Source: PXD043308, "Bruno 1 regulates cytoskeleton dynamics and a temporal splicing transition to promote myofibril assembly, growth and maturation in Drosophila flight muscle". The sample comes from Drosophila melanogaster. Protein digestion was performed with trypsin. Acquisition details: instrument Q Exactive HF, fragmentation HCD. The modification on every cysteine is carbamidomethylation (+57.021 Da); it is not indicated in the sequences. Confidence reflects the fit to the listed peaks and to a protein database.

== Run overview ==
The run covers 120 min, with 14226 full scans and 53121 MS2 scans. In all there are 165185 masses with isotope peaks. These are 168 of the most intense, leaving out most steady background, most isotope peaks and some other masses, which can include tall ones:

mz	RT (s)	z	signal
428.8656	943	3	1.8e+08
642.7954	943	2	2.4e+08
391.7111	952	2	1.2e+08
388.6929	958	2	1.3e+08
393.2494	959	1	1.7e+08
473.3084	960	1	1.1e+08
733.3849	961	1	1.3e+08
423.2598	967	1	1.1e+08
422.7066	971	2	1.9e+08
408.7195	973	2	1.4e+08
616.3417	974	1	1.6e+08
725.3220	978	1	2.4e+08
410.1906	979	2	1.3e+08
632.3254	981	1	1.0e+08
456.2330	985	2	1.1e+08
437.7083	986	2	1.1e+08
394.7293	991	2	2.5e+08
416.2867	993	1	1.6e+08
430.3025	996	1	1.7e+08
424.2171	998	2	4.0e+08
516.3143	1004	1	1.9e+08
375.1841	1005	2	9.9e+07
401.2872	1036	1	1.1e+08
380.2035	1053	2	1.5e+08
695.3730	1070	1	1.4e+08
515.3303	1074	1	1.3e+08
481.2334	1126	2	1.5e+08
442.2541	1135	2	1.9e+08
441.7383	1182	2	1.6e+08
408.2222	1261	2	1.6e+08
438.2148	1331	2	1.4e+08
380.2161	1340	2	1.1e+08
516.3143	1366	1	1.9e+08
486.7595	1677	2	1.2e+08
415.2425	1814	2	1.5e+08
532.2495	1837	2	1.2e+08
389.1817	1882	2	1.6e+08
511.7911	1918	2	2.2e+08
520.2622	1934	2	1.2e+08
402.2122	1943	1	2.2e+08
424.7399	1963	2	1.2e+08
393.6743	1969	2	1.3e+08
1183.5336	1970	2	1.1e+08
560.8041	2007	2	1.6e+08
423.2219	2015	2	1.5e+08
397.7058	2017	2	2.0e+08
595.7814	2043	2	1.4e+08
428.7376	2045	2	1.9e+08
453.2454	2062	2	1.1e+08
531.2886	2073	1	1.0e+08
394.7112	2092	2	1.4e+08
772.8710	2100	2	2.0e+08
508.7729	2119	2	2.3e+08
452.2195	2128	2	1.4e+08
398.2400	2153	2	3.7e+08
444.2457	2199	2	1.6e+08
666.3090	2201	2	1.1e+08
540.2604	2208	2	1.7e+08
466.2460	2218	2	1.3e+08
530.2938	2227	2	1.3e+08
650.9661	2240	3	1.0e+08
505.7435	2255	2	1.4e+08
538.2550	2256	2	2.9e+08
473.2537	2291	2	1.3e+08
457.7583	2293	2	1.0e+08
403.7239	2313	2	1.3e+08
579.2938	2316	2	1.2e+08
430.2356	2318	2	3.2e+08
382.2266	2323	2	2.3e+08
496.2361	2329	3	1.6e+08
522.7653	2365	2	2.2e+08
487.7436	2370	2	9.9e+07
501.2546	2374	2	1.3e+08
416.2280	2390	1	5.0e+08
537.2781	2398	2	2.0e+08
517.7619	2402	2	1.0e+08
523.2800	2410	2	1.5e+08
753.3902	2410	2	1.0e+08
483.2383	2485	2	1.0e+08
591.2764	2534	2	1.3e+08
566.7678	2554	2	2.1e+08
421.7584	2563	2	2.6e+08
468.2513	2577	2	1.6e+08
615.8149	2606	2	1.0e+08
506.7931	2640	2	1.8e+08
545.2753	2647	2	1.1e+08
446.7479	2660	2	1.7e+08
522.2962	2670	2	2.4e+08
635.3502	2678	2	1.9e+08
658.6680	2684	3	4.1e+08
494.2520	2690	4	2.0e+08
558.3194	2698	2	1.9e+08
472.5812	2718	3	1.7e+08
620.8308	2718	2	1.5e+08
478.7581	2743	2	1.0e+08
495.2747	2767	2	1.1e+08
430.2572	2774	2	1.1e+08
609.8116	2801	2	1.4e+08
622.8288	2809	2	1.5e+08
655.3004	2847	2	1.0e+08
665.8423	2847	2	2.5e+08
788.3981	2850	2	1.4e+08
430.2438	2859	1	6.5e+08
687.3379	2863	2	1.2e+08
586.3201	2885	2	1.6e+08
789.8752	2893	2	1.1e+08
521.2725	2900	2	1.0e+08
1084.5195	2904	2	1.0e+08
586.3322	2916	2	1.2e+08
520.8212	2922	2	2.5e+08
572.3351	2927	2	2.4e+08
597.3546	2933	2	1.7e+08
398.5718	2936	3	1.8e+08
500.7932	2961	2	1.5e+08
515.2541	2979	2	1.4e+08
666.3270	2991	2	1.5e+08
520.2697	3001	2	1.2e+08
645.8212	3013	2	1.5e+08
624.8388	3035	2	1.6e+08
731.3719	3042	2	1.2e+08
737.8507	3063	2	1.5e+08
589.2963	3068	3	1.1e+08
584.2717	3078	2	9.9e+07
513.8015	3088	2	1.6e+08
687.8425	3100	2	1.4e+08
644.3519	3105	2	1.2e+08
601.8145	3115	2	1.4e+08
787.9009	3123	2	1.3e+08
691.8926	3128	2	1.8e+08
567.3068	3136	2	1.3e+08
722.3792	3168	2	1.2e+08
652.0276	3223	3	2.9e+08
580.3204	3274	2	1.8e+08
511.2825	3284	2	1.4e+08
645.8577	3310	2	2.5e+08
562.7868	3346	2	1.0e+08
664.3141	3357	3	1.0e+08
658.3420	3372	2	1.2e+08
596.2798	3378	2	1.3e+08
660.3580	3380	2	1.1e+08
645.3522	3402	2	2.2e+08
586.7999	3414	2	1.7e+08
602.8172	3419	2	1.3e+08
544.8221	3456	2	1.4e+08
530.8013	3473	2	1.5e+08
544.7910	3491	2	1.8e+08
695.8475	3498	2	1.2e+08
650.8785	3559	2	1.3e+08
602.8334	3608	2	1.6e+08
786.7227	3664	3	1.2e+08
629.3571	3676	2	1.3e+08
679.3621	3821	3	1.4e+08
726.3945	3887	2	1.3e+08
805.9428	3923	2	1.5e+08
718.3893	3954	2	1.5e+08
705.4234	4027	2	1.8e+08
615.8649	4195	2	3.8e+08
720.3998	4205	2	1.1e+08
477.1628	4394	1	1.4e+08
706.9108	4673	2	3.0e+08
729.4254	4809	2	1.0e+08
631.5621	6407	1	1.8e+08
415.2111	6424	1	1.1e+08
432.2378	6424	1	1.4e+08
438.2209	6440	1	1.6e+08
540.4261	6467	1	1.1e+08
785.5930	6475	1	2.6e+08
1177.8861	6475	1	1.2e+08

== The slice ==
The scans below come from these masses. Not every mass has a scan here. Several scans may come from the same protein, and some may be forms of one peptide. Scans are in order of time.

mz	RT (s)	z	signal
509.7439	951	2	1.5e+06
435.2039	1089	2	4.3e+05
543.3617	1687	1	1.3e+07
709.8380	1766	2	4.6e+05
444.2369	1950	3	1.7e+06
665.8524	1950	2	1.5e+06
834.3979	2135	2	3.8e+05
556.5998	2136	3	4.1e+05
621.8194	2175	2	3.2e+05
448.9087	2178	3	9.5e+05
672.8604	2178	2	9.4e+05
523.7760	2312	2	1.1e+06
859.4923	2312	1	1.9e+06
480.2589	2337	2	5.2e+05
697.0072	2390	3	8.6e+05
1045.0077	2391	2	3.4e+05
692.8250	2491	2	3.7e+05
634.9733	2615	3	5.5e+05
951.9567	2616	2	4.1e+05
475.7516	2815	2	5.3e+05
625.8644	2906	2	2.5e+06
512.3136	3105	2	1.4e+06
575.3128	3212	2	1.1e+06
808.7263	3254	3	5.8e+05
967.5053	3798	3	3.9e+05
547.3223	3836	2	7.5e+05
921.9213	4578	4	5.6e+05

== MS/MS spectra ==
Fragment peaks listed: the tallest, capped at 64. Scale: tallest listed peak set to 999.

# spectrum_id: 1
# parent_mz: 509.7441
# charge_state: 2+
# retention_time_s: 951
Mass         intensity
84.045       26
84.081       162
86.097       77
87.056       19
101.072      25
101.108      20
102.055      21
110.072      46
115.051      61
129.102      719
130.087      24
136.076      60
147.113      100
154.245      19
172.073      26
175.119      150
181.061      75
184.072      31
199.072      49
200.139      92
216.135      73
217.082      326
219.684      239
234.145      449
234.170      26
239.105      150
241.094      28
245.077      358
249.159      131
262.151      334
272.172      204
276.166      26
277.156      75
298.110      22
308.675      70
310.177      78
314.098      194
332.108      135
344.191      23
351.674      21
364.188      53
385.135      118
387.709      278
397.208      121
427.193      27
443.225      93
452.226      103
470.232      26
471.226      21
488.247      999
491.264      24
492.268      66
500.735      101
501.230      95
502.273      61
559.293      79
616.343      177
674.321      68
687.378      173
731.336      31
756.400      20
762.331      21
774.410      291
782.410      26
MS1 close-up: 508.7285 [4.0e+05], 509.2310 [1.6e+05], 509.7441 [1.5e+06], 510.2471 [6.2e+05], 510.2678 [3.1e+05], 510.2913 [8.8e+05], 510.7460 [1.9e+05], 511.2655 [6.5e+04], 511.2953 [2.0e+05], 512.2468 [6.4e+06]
Annotation: y1 +R (175.119) | y2 +S (262.151) | y4 +PE (488.247) | y5 +K (616.343) | y5²⁺ (308.675) | y6 +A (687.378) | y6²⁺ (344.191) | y7 +S (774.410) | y7²⁺ (387.709) | y8²⁺ +E (452.226) | b2 +DE (245.077) | b3 +S (332.108) | y4-H2O (470.232) | y7-H2O (756.400) | y8-H2O²⁺ (443.225) | b3-H2O (314.098) | b4-H2O (385.135) | a2 (217.082) | p-H2O²⁺ (500.735) | p-NH3²⁺ (501.230) | int. AK (200.139) | immonium E-H2O (84.045) | immonium K-NH3 (84.081) | immonium K (101.108) | immonium E (102.055)
Candidate: DESAKPESR - 99%

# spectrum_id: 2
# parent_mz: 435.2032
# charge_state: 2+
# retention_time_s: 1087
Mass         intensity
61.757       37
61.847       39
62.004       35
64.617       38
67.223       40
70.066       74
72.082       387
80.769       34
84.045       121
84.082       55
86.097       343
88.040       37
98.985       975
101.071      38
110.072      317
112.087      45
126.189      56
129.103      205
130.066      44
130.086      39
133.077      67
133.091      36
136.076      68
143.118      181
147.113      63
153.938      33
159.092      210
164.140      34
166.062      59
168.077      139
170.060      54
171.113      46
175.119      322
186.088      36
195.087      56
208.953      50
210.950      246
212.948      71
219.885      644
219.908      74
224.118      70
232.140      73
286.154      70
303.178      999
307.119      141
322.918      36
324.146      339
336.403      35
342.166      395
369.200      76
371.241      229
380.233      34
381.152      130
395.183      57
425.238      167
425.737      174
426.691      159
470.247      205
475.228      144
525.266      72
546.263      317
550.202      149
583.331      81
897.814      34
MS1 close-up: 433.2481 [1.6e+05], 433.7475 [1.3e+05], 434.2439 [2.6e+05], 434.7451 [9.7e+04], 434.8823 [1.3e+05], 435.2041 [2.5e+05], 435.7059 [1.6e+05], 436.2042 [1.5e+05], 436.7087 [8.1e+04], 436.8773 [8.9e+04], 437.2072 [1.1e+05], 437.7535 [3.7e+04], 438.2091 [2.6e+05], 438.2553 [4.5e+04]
Annotation: y1 +R (175.119) | y2 +Q (303.178) | y4 +GD (475.228) | y5 +A (546.263) | y6²⁺ +H (342.166) | b2 +WH (324.146) | b3 +A (395.183) | y2-NH3 (286.154) | p-NH3²⁺ (426.691) | int. HAGD (381.152) | immonium Q-NH3 (84.045) | immonium D (88.040) | immonium Q (101.071) | immonium H (110.072) | immonium R-NH3 (112.087) | immonium W (159.092)
Candidate: WHAGDQR - 99%

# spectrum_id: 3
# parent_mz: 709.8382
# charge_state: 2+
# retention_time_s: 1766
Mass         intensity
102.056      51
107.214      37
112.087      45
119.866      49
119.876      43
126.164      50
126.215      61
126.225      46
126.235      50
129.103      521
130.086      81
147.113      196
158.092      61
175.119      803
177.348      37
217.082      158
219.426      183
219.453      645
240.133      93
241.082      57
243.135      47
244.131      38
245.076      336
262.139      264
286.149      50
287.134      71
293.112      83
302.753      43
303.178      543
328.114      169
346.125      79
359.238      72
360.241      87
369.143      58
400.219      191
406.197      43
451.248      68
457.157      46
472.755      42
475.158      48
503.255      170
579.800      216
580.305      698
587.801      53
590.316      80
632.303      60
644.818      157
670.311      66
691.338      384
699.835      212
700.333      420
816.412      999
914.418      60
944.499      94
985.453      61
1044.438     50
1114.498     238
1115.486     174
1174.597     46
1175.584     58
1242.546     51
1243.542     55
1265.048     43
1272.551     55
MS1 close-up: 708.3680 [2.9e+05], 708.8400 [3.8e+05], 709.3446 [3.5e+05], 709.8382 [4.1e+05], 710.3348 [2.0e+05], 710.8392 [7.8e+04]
Annotation: y1 +K (147.113) | y2 +D (262.139) | y6 (590.316) | y8 +PE (816.412) | y9 +K (944.499) | y9²⁺ (472.755) | y11 +TE (1174.597) | y11²⁺ (587.801) | b2 +DE (245.076) | b3 +T (346.125) | b4 +E (475.158) | b10 (1044.438) | b12 +ID (1272.551) | y1-H2O (129.103) | y1-NH3 (130.086) | y2-H2O (244.131) | b3-H2O (328.114) | b4-H2O (457.157) | a2 (217.082) | immonium E (102.056)
Candidate: DETEKPEGSAIDK - 99%

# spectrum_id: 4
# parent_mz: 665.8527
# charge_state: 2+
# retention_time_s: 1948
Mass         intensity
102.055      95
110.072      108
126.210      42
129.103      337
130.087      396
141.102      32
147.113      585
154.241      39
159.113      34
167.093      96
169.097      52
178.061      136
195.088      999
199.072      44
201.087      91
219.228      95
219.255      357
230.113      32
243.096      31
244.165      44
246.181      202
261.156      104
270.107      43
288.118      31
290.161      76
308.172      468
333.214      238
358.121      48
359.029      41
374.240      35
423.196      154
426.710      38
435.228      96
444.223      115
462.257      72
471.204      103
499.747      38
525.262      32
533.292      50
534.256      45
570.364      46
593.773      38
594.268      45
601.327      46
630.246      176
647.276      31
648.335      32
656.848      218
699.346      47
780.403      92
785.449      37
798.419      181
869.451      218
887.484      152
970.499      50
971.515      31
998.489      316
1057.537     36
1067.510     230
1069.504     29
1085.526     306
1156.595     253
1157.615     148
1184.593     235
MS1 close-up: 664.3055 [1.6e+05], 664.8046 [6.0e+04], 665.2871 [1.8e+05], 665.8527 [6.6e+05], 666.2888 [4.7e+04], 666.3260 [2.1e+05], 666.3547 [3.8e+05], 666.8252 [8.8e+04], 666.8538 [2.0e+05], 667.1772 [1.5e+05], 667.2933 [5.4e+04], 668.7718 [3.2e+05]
Annotation: y1 +K (147.113) | y2 +V (246.181) | y3 +S (333.214) | y4 +E (462.257) | y5 +A (533.292) | y9 (887.484) | y12²⁺ +ASR (601.327) | b2 +EA (201.087) | b3 +S (288.118) | b4 +R (444.223) | b7 +PAS (699.346) | b8 +V (798.419) | b9 +A (869.451) | b9²⁺ (435.228) | b10 +E (998.489) | b10²⁺ (499.747) | b11 +S (1085.526) | b12 +V (1184.593) | y1-H2O (129.103) | y1-NH3 (130.087) | y6-NH3²⁺ (308.172) | b3-H2O (270.107) | b8-H2O (780.403) | b9-NH3²⁺ (426.710) | b11-H2O (1067.510) | b11-H2O²⁺ (534.256) | a1 (102.055) | a10 (970.499) | a12 (1156.595) | p-H2O²⁺ (656.848) | int. PA-CO (141.102) | int. PA (169.097)
Candidate: EASRPASVAESVK - 99%

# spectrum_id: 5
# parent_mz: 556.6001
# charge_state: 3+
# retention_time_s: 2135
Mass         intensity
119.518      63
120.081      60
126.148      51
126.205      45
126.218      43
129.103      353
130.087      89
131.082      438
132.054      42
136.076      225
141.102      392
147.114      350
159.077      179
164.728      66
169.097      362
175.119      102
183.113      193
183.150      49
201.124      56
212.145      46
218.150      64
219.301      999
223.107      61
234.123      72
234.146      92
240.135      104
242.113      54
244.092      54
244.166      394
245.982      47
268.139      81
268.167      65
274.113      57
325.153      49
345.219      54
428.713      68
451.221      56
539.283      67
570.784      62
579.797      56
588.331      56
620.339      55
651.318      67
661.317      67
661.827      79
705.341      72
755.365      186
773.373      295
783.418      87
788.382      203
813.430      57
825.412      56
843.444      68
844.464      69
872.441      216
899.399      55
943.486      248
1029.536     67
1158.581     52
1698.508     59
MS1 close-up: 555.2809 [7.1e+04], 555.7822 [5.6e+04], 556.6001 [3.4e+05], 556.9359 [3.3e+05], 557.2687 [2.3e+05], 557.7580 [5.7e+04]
Annotation: y1 +K (147.114) | y2 +S (234.146) | y8 (788.382) | y10 +LQ (1029.536) | y11 +E (1158.581) | y11²⁺ (579.797) | y12²⁺ +Y (661.317) | y14²⁺ +TS (755.365) | b2 +SA (159.077) | y1-H2O (129.103) | y1-NH3 (130.087) | y11-H2O²⁺ (570.784) | b3-H2O (242.113) | a2 (131.082) | immonium Y (136.076)
Candidate: SATSYELQHSSSGVSK - 99%

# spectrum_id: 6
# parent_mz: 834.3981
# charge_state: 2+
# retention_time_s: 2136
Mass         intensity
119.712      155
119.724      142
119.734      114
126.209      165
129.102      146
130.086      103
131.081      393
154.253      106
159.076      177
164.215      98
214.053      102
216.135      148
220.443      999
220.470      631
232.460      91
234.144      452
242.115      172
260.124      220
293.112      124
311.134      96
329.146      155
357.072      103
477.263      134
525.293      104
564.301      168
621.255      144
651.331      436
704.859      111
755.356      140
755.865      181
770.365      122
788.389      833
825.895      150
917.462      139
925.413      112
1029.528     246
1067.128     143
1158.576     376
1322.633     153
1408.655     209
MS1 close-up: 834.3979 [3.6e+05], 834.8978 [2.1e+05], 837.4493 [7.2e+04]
The same neutral mass as scan 5, in a different charge state and at about the same time. Recurring here: scan 5's b2, y2, y8, y10, y11 and y14²⁺.
Annotation: y2 +SK (234.144) | y5 +SGV (477.263) | y6 +S (564.301) | y7 +S (651.331) | y8 +H (788.389) | y10 +LQ (1029.528) | y11 +E (1158.576) | y13 +SY (1408.655) | y14²⁺ +T (755.356) | b2 +SA (159.076) | b3 +T (260.124) | y1-H2O (129.102) | y1-NH3 (130.086) | y2-H2O (216.135) | b3-H2O (242.115) | b4-H2O (329.146) | b6-H2O (621.255) | a2 (131.081) | int. YE (293.112)
Candidate: SATSYELQHSSSGVSK - 99%

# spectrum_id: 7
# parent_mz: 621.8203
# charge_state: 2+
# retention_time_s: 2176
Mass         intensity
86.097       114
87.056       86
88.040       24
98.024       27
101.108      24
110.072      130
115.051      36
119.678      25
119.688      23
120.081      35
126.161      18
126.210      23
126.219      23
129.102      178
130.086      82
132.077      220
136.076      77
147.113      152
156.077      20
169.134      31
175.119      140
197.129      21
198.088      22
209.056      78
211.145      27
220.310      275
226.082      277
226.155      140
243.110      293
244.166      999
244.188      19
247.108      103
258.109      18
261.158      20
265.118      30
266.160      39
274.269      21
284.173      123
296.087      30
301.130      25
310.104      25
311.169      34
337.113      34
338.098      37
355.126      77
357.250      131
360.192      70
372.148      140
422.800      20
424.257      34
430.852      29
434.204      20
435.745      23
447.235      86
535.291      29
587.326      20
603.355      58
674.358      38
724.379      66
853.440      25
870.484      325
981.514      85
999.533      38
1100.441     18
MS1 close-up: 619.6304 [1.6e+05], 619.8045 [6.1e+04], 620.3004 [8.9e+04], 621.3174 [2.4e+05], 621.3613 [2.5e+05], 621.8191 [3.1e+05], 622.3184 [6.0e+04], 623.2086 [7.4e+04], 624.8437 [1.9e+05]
Annotation: y1 +K (147.113) | y2 +H (284.173) | y3 +Y (447.235) | y5 +NL (674.358) | y7 +PV (870.484) | y7²⁺ (435.745) | y8 +E (999.533) | b2 +NQ (243.110) | b3 +E (372.148) | y1-H2O (129.102) | y1-NH3 (130.086) | y2-H2O (266.160) | y8-H2O (981.514) | b2-NH3 (226.082) | b3-NH3 (355.126) | a1 (87.056) | int. PVNL (424.257) | int. PVNLYH (724.379) | immonium L/I (86.097) | immonium K (101.108) | immonium H (110.072) | immonium Y (136.076)
Candidate: NQEPVNLYHK isolated at M+1 - 99%

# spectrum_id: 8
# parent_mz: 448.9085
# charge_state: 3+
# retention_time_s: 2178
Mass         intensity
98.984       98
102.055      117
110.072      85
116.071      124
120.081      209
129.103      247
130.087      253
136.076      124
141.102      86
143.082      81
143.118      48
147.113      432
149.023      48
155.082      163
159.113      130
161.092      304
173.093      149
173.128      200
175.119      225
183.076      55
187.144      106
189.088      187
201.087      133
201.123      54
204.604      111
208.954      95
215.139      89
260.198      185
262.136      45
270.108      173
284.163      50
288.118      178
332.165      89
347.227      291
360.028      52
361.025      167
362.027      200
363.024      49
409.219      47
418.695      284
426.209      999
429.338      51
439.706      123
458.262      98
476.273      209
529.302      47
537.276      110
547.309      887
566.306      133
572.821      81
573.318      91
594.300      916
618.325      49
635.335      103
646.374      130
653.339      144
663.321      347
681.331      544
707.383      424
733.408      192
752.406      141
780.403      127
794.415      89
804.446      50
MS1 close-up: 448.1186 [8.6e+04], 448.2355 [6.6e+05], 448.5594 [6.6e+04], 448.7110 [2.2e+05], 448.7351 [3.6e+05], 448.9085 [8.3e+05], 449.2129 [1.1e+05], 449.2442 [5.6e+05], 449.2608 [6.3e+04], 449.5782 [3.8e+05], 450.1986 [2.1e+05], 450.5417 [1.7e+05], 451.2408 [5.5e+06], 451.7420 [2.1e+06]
Annotation: y1 +K (147.113) | y2 +I (260.198) | y3 +S (347.227) | y4 +E (476.273) | y5 +A (547.309) | y6 +V (646.374) | y7 +S (733.408) | y8 +A (804.446) | y10²⁺ +RP (529.302) | y11²⁺ +S (572.821) | b2 +EA (201.087) | b3 +S (288.118) | y1-H2O (129.103) | y1-NH3 (130.087) | y4-H2O (458.262) | b2-H2O (183.076) | b3-H2O (270.108) | b4-H2O (426.209) | b5-H2O²⁺ (262.136) | b6-H2O (594.300) | b7-H2O (681.331) | b8-H2O (780.403) | a1 (102.055) | a2 (173.093) | int. SI-CO (173.128) | int. SI (201.123) | y11²⁺ iso1 (573.318)
Candidate: EASRPASVAESIK - 99%
Apparently also in the isolation window: TSLGQYAR (2+, m/z 448.24): y1 (175.119) | b2 (189.088) | y3 (409.219) | y4 (537.276) | y6 (707.383) | y7 (794.415)

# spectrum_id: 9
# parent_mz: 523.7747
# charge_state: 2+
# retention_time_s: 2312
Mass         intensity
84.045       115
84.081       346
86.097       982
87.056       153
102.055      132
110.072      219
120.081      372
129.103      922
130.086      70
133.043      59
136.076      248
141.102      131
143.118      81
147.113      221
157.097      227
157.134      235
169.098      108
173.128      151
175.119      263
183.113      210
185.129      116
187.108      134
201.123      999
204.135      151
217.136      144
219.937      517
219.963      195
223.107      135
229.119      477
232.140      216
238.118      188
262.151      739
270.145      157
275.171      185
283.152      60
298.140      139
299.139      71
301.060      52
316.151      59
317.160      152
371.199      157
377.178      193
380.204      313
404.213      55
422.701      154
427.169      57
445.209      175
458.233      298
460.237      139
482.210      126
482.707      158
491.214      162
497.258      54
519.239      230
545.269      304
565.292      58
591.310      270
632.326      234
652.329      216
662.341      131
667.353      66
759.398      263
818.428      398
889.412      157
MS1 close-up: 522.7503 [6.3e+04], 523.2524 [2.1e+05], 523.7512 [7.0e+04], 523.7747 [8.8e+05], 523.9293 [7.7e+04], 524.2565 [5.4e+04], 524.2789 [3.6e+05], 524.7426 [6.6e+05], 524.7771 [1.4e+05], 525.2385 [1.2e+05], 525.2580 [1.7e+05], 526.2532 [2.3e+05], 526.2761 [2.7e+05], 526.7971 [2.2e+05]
Annotation: y1 +K (147.113) | y2 +G (204.135) | y3 +A (275.171) | y4 +E (404.213) | y5 +D (519.239) | y6 +I (632.326) | y8 +SV (818.428) | b2 +VE (229.119) | b3 +S (316.151) | y1-H2O (129.103) | y1-NH3 (130.086) | y2-NH3 (187.108) | b3-H2O (298.140) | a2 (201.123) | immonium E-H2O (84.045) | immonium K-NH3 (84.081) | immonium L/I (86.097) | immonium E (102.055)
Candidate: VESVIDEAGK - 99%

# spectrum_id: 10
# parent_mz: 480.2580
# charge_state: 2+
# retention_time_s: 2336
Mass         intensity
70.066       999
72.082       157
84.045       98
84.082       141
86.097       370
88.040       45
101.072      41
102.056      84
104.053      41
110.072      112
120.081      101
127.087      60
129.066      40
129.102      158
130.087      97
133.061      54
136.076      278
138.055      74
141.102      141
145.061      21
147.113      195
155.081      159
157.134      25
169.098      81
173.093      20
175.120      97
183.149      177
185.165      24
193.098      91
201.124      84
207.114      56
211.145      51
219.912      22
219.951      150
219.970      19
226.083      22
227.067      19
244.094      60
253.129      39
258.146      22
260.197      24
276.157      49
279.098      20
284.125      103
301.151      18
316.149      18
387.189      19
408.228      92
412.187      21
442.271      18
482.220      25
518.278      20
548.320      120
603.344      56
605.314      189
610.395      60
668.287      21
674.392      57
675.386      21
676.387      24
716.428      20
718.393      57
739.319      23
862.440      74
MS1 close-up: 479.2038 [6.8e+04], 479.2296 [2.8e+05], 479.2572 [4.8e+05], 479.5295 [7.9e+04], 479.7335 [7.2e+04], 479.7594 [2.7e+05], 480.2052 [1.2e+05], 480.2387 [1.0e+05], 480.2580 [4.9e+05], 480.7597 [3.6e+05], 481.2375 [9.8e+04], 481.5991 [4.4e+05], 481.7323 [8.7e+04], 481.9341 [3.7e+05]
Annotation: y1 +K (147.113) | y2 +E (276.157) | y4 +IE (518.278) | y5 +S (605.314) | y6 +I (718.393) | y7²⁺ +P (408.228) | b2 +SG (145.061) | y1-H2O (129.102) | y1-NH3 (130.087) | y2-H2O (258.146) | y3-H2O (387.189) | immonium P (70.066) | immonium E-H2O (84.045) | immonium K-NH3 (84.082) | immonium L/I (86.097) | immonium E (102.056)
Candidate: SGPISIEEK - 99%

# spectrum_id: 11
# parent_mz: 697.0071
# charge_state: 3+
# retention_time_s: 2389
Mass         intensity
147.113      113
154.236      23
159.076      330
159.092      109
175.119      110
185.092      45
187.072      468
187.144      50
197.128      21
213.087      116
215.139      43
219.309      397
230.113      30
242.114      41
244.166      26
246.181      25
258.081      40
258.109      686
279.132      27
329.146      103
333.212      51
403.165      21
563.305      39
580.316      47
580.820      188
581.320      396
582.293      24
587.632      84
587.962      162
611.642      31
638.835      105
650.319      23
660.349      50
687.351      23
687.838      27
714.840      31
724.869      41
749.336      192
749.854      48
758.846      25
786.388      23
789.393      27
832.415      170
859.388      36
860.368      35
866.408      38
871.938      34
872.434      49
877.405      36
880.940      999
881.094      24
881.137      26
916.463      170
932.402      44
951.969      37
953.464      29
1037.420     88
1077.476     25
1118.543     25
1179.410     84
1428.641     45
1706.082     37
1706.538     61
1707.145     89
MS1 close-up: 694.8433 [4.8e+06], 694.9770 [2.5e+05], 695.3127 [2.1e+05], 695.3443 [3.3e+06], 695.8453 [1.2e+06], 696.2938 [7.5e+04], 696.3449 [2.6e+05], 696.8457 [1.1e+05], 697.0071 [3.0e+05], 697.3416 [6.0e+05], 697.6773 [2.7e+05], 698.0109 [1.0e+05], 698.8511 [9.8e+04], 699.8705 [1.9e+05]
Annotation: y1 +K (147.113) | y2 +V (246.181) | y3 +S (333.212) | y5 +TE (563.305) | y12²⁺ (660.349) | y13²⁺ +E (724.869) | y15²⁺ +SQ (832.415) | y16²⁺ +P (880.940) | y17²⁺ +A (916.463) | y18²⁺ +A (951.969) | b2 +DA (187.072) | b3 +A (258.109) | b4 +A (329.146) | y16-H2O²⁺ (871.938) | y16-NH3²⁺ (872.434) | a2 (159.076) | a3 (230.113) | int. PS (185.092)
Candidate: DAAAPSQETSRPESVTESVK - 99%

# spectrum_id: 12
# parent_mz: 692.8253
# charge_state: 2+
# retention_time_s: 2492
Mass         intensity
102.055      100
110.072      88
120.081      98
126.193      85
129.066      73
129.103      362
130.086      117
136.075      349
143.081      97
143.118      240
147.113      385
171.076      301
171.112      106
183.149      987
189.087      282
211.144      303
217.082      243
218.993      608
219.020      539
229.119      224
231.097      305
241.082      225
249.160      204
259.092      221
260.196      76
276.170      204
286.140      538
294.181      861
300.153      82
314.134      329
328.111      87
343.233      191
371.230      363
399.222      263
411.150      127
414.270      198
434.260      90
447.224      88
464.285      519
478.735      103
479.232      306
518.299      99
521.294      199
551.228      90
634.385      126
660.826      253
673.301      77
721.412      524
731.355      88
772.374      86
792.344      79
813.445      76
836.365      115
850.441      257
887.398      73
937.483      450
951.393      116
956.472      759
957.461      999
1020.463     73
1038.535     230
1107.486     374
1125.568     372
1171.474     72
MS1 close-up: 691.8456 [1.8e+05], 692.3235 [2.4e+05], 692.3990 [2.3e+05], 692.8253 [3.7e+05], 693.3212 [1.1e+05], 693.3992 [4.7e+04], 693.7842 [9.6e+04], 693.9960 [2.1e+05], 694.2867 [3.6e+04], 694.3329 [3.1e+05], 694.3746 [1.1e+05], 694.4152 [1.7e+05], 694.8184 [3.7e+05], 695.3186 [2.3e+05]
Annotation: y1 +K (147.113) | y2 +L (260.196) | y4 +SS (434.260) | y5 +S (521.294) | y6 +L (634.385) | y7 +S (721.412) | y8 +E (850.441) | y9 +S (937.483) | y10 +T (1038.535) | y11 +S (1125.568) | b2 +EE (259.092) | y1-H2O (129.103) | y1-NH3 (130.086) | b2-H2O (241.082) | b3-H2O (328.111) | a1 (102.055) | a2 (231.097)
Candidate: EESTSESLSSSLK isolated at M+1 - 90%

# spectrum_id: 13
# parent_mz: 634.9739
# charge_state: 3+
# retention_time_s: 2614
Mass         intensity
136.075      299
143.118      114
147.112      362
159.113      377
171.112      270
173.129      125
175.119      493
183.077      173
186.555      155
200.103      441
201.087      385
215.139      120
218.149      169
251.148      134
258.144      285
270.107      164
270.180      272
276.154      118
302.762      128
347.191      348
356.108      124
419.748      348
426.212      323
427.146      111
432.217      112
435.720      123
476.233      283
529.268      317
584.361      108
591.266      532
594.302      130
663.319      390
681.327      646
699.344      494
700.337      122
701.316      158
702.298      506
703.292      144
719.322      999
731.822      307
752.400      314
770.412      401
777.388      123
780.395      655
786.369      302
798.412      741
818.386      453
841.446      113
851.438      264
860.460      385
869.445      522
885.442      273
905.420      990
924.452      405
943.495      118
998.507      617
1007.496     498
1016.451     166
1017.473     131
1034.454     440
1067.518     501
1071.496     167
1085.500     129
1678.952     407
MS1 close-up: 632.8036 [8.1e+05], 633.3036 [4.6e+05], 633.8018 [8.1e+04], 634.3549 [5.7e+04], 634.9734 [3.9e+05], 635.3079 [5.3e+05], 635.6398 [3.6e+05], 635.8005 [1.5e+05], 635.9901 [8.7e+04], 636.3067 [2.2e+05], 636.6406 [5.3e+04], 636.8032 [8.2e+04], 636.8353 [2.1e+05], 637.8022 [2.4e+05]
Annotation: y1 +K (147.112) | y2 +E (276.154) | y3 +A (347.191) | y4 +E (476.233) | y5 +D (591.266) | y6 +Q (719.322) | y7 +V (818.386) | y8 +S (905.420) | y9 +E (1034.454) | b2 +EA (201.087) | b7 (699.344) | b8 +V (798.412) | b9 +A (869.445) | y2-H2O (258.144) | y6-H2O (701.316) | y6-NH3 (702.298) | y9-H2O (1016.451) | b2-H2O (183.077) | b3-H2O (270.107) | b4-H2O (426.212) | b6-H2O (594.302) | b7-H2O (681.327) | b8-H2O (780.395) | b9-H2O (851.438) | b11-H2O (1067.518) | a8 (770.412) | a9 (841.446)
Candidate: EASRPASVAESVQDEAEK - 99%
Apparently also in the isolation window: AVVLVEQPEQR (2+, m/z 634.36): b2 (171.112) | y1 (175.119) | b3 (270.180) | y3 (432.217) | y4 (529.268) | y6 (786.369) | y7 (885.442)

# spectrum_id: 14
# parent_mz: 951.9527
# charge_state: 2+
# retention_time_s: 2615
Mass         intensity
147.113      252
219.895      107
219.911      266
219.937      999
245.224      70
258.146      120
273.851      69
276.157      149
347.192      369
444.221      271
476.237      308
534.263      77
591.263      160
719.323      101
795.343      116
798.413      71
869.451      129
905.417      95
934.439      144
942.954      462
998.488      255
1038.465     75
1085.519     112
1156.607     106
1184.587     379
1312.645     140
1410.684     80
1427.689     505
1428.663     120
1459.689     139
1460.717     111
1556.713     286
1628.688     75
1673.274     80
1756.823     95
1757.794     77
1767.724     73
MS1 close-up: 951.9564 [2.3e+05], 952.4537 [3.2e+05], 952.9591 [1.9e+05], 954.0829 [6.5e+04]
The same neutral mass as scan 13, at another charge and at about the same time. The peaks in common include scan 13's b9, y1, y2, y3, y4, y5, y6 and y8.
Annotation: y1 +K (147.113) | y2 +E (276.157) | y3 +A (347.192) | y4 +E (476.237) | y5 +D (591.263) | y6 +Q (719.323) | y8 +SV (905.417) | y14 (1459.689) | b4 (444.221) | b8 (798.413) | b9 +A (869.451) | b10 +E (998.488) | b11 +S (1085.519) | b12 +V (1184.587) | b13 +Q (1312.645) | b14 +D (1427.689) | b15 +E (1556.713) | b17 +AE (1756.823) | y2-H2O (258.146) | b11-H2O²⁺ (534.263) | p-H2O²⁺ (942.954)
Candidate: EASRPASVAESVQDEAEK - 99%

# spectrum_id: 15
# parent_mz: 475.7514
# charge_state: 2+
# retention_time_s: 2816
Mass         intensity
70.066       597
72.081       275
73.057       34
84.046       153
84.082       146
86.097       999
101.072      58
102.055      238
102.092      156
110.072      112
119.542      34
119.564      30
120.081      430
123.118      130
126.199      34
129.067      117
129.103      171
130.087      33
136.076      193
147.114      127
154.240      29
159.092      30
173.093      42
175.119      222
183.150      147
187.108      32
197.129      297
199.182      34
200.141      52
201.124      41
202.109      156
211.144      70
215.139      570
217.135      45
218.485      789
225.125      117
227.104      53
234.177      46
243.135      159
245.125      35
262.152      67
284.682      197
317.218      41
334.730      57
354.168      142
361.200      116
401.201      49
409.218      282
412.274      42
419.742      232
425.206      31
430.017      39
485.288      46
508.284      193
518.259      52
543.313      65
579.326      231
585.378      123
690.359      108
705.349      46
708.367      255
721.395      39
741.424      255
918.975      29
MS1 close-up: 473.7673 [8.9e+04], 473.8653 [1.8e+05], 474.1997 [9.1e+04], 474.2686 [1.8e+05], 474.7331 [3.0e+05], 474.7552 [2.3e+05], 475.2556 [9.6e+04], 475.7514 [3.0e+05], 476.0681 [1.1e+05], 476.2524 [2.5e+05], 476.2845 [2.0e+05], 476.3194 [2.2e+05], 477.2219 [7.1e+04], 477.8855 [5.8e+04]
Annotation: y1 +R (175.119) | y2 +S (262.152) | y3 +F (409.218) | y4 +V (508.284) | y5 +A (579.326) | y6 +E (708.367) | b2 +EI (243.135) | y2-NH3 (245.125) | y6-H2O (690.359) | b2-H2O (225.125) | b3-H2O (354.168) | b4-H2O (425.206) | a1 (102.055) | a2 (215.139) | immonium V (72.081) | immonium E-H2O (84.046) | immonium L/I (86.097) | immonium F (120.081)
Candidate: EIEAVFSR - 99%

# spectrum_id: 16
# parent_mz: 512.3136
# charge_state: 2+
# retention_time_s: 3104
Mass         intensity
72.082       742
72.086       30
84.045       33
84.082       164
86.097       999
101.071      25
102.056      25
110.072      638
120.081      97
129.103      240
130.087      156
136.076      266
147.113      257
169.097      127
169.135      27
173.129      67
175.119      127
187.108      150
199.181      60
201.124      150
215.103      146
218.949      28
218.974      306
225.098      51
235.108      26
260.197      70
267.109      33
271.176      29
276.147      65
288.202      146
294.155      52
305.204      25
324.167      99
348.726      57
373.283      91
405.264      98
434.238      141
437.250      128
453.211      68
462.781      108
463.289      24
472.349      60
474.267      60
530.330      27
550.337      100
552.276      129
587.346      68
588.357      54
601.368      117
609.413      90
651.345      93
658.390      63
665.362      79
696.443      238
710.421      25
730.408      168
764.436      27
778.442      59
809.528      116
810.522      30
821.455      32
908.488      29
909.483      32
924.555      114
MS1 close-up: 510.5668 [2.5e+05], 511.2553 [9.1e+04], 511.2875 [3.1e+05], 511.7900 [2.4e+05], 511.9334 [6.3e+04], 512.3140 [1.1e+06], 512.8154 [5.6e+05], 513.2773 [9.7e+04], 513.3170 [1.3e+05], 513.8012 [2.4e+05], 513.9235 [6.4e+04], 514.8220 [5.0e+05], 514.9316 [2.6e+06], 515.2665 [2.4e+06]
Annotation: y1 +K (147.113) | y2 +L (260.197) | y3 +L (373.283) | y4 +V (472.349) | y5 +H (609.413) | y5²⁺ (305.204) | y6 +S (696.443) | y6²⁺ (348.726) | y7 +I (809.528) | y7²⁺ (405.264) | y8 +D (924.555) | y8²⁺ (462.781) | b2 +VD (215.103) | b5 +ISH (552.276) | b6 +V (651.345) | b7 +L (764.436) | y1-H2O (129.103) | y1-NH3 (130.087) | a2 (187.108) | int. IS-CO (173.129) | int. IS (201.124) | int. SH (225.098) | int. SHV (324.167) | int. ISHV (437.250) | int. DISH (453.211) | immonium V (72.082) | immonium K-NH3 (84.082) | immonium L/I (86.097) | immonium H (110.072)
Candidate: VDISHVLLK - 99%

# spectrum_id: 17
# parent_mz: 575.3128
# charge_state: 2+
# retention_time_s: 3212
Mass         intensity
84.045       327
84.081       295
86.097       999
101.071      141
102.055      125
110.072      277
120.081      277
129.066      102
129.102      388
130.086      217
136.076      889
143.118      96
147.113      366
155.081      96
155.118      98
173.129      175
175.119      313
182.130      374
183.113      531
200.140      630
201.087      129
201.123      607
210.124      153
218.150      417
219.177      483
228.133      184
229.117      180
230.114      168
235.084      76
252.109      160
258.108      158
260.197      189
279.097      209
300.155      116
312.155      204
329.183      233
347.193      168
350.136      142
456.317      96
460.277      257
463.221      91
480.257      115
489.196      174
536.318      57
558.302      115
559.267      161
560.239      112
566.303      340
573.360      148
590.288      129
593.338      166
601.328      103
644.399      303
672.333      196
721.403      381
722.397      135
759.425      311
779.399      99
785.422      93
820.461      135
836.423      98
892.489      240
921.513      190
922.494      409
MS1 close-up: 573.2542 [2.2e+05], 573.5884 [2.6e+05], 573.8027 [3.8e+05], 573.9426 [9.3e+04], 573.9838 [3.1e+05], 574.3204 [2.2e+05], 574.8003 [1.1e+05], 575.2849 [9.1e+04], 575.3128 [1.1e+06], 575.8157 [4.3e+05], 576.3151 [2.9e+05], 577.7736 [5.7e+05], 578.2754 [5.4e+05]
Annotation: y1 +K (147.113) | y2 +A (218.150) | y3 +E (347.193) | y4 +L (460.277) | y5 +L (573.360) | y6 +A (644.399) | y7 +D (759.425) | y8 +Y (922.494) | b2 +QV (228.133) | y1-H2O (129.102) | y1-NH3 (130.086) | y2-NH3 (201.123) | y3-H2O (329.183) | b2-H2O (210.124) | b4-NH3 (489.196) | b5-NH3 (560.239) | b6-H2O (672.333) | b7-H2O (785.422) | a1 (101.071) | a2 (200.140) | p-H2O²⁺ (566.303) | int. EA (201.087) | int. YD (279.097) | int. DAL (300.155) | int. YDA (350.136) | int. YDAL (463.221) | immonium E-H2O (84.045) | immonium K-NH3 (84.081) | immonium L/I (86.097) | immonium E (102.055) | immonium Y (136.076)
Candidate: QVYDALLEAK - 99%

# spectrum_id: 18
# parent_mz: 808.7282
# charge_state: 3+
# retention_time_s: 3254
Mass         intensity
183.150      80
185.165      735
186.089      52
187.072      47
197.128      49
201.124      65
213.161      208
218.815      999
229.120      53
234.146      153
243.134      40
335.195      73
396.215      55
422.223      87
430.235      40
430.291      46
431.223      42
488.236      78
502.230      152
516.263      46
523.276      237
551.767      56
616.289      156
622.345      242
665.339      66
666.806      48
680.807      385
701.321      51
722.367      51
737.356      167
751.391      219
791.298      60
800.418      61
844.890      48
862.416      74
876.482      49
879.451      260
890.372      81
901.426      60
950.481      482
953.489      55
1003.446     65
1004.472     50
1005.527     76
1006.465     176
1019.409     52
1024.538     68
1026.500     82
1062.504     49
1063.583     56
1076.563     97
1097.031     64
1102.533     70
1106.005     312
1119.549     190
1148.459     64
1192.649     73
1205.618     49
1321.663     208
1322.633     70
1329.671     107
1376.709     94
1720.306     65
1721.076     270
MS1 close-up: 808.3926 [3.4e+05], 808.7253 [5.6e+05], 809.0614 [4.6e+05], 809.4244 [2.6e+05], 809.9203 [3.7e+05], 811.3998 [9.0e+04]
Annotation: y2 +SK (234.146) | y3 +T (335.195) | y4 +S (422.223) | y5 +T (523.276) | y6 +V (622.345) | y7 +E (751.391) | y8 +Q (879.451) | y9 +A (950.481) | y10 +L (1063.583) | y12 +EE (1321.663) | y19²⁺ (1106.005) | b2 +LV (213.161) | b6 (737.356) | b8 +EH (1003.446) | b8²⁺ (502.230) | b9 +V (1102.533) | b9²⁺ (551.767) | b10²⁺ +E (616.289) | b11²⁺ +E (680.807) | b15²⁺ (901.426) | y8-NH3 (862.416) | y8-H2O²⁺ (431.223) | a2 (185.165) | int. VT (201.124) | int. VE (229.120) | int. EL (243.134)
Candidate: LVEEEHEHVEELAQEVTSTSK isolated at M+1 - 99%

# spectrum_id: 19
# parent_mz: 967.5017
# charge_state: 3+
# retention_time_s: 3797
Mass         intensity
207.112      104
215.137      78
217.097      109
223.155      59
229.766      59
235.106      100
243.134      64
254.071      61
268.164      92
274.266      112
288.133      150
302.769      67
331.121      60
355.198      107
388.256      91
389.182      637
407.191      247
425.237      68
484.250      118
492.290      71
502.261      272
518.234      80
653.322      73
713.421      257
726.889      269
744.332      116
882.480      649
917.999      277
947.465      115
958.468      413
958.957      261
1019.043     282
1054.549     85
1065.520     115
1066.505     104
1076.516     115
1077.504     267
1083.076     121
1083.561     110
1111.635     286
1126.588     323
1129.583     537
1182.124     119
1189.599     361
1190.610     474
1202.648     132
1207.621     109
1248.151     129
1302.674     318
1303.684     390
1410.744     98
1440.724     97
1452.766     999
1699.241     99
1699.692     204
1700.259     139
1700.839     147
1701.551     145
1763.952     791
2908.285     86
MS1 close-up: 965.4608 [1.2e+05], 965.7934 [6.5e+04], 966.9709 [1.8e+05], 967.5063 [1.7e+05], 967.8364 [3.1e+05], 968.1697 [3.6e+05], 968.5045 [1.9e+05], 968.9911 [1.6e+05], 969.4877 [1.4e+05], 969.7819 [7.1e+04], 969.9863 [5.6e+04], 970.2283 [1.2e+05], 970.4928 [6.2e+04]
Annotation: y3 +QIK (388.256) | y6 +PLD (713.421) | y9 +ERI (1111.635) | y12 +PED (1452.766) | y12²⁺ (726.889) | y15 +PTL (1763.952) | y15²⁺ (882.480) | y16²⁺ +A (917.999) | y18²⁺ +TT (1019.043) | y19²⁺ +A (1054.549) | y20²⁺ +G (1083.076) | y21²⁺ +S (1126.588) | b2 +FS (235.106) | b4 +AT (407.191) | b11 (1066.505) | y22-H2O²⁺ (1182.124) | b2-H2O (217.097) | b3-H2O (288.133) | b4-H2O (389.182) | b5-H2O (502.261) | b23-H2O²⁺ (1190.610) | a2 (207.112) | int. TI (215.137) | int. IE (243.134)
Candidate: FSATIESGATTAPTLPEDERIPLDQIK - 90%

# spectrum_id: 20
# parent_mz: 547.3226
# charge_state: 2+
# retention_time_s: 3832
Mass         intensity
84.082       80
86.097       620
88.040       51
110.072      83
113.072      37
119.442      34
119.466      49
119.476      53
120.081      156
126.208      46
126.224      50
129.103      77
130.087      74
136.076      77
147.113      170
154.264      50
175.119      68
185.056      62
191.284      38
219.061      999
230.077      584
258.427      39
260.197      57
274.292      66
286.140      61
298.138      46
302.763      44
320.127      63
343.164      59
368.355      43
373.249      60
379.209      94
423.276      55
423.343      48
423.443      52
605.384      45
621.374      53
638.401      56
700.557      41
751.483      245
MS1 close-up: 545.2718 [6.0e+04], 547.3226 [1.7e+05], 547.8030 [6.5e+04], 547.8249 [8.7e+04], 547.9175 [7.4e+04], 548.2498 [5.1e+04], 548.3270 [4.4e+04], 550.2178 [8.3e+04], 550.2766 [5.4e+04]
Annotation: y1 +K (147.113) | y2 +L (260.197) | y5 +QHL (638.401) | y6 +L (751.483) | b2 +DN (230.077) | b3 +I (343.164) | y1-H2O (129.103) | y1-NH3 (130.087) | y5-NH3 (621.374) | a1 (88.040) | int. LQH (379.209) | immonium K-NH3 (84.082) | immonium L/I (86.097) | immonium H (110.072)
Candidate: DNILQHLLK - 99%

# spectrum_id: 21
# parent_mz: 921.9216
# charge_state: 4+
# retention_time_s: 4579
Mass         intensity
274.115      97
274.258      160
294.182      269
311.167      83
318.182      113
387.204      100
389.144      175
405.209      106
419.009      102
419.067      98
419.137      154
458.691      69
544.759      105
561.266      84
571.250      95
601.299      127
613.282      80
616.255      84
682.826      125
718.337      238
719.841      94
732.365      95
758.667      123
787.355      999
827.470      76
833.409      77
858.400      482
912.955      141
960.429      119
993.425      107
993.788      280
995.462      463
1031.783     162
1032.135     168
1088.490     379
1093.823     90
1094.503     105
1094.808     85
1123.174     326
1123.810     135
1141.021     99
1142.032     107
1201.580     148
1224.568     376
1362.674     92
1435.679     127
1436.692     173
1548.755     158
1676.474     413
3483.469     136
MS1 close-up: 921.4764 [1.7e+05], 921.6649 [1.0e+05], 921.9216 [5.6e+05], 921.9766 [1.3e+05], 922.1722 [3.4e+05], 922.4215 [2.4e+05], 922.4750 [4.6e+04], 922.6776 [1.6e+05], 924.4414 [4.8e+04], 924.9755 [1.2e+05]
Annotation: y5 (561.266) | y7 +PE (787.355) | y8 +A (858.400) | y9 +H (995.462) | y11 +TQ (1224.568) | y13²⁺ +TI (719.841) | y15²⁺ +LN (833.409) | y20²⁺ (1141.021) | y25³⁺ (960.429) | y27³⁺ +DV (1031.783) | y28³⁺ +W (1093.823) | b3 +GFL (318.182) | b4 +S (405.209) | b4-H2O (387.204) | int. SWD (389.144)
Candidate: GFLSWDVSDCHVDLEEELNTITQHAPEGEEAR isolated at M+1 - 90%

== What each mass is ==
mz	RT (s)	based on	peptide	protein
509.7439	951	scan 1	DESAKPESR	futsch
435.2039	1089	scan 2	WHAGDQR	futsch
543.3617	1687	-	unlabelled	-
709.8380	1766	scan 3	DETEKPEGSAIDK	futsch
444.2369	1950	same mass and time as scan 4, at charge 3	EASRPASVAESVK	futsch
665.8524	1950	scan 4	EASRPASVAESVK	futsch
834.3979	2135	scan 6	SATSYELQHSSSGVSK	futsch
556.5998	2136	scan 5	SATSYELQHSSSGVSK	futsch
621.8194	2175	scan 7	NQEPVNLYHK isolated at M+1	futsch
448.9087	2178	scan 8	EASRPASVAESIK	futsch
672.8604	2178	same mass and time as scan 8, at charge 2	EASRPASVAESIK	futsch
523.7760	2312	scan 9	VESVIDEAGK	futsch
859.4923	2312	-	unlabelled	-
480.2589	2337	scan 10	SGPISIEEK	futsch
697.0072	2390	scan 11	DAAAPSQETSRPESVTESVK	futsch
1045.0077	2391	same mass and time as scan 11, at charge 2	DAAAPSQETSRPESVTESVK	futsch
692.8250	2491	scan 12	EESTSESLSSSLK isolated at M+1	futsch
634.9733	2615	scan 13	EASRPASVAESVQDEAEK	futsch
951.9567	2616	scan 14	EASRPASVAESVQDEAEK	futsch
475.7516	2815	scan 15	EIEAVFSR	futsch
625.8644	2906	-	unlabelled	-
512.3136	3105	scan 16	VDISHVLLK	futsch
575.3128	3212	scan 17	QVYDALLEAK	futsch
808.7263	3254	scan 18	LVEEEHEHVEELAQEVTSTSK isolated at M+1	futsch
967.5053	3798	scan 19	FSATIESGATTAPTLPEDERIPLDQIK	futsch
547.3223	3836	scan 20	DNILQHLLK	futsch
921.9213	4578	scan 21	GFLSWDVSDCHVDLEEELNTITQHAPEGEEAR isolated at M+1	futsch

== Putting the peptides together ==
- Scans 1, 2, 3, 4, 5, 6, 7, 8, 9, 10, 11, 12, 13, 14, 15, 16, 17, 18, 19, 20 and 21: 19 peptides of Microtubule-associated protein futsch (futsch, Q9W596). These scans cover residues 133-173, 465-474, 501-507, 981-988, 1184-1210, 1359-1367, 1721-1729, 2031-2043, 2068-2080, 2998-3007, 3311-3330, 3585-3602, 4089-4101, 4414-4422, 4563-4575, 4788-4808, 5098-5113 and 5422-5431 of its 5495 residues.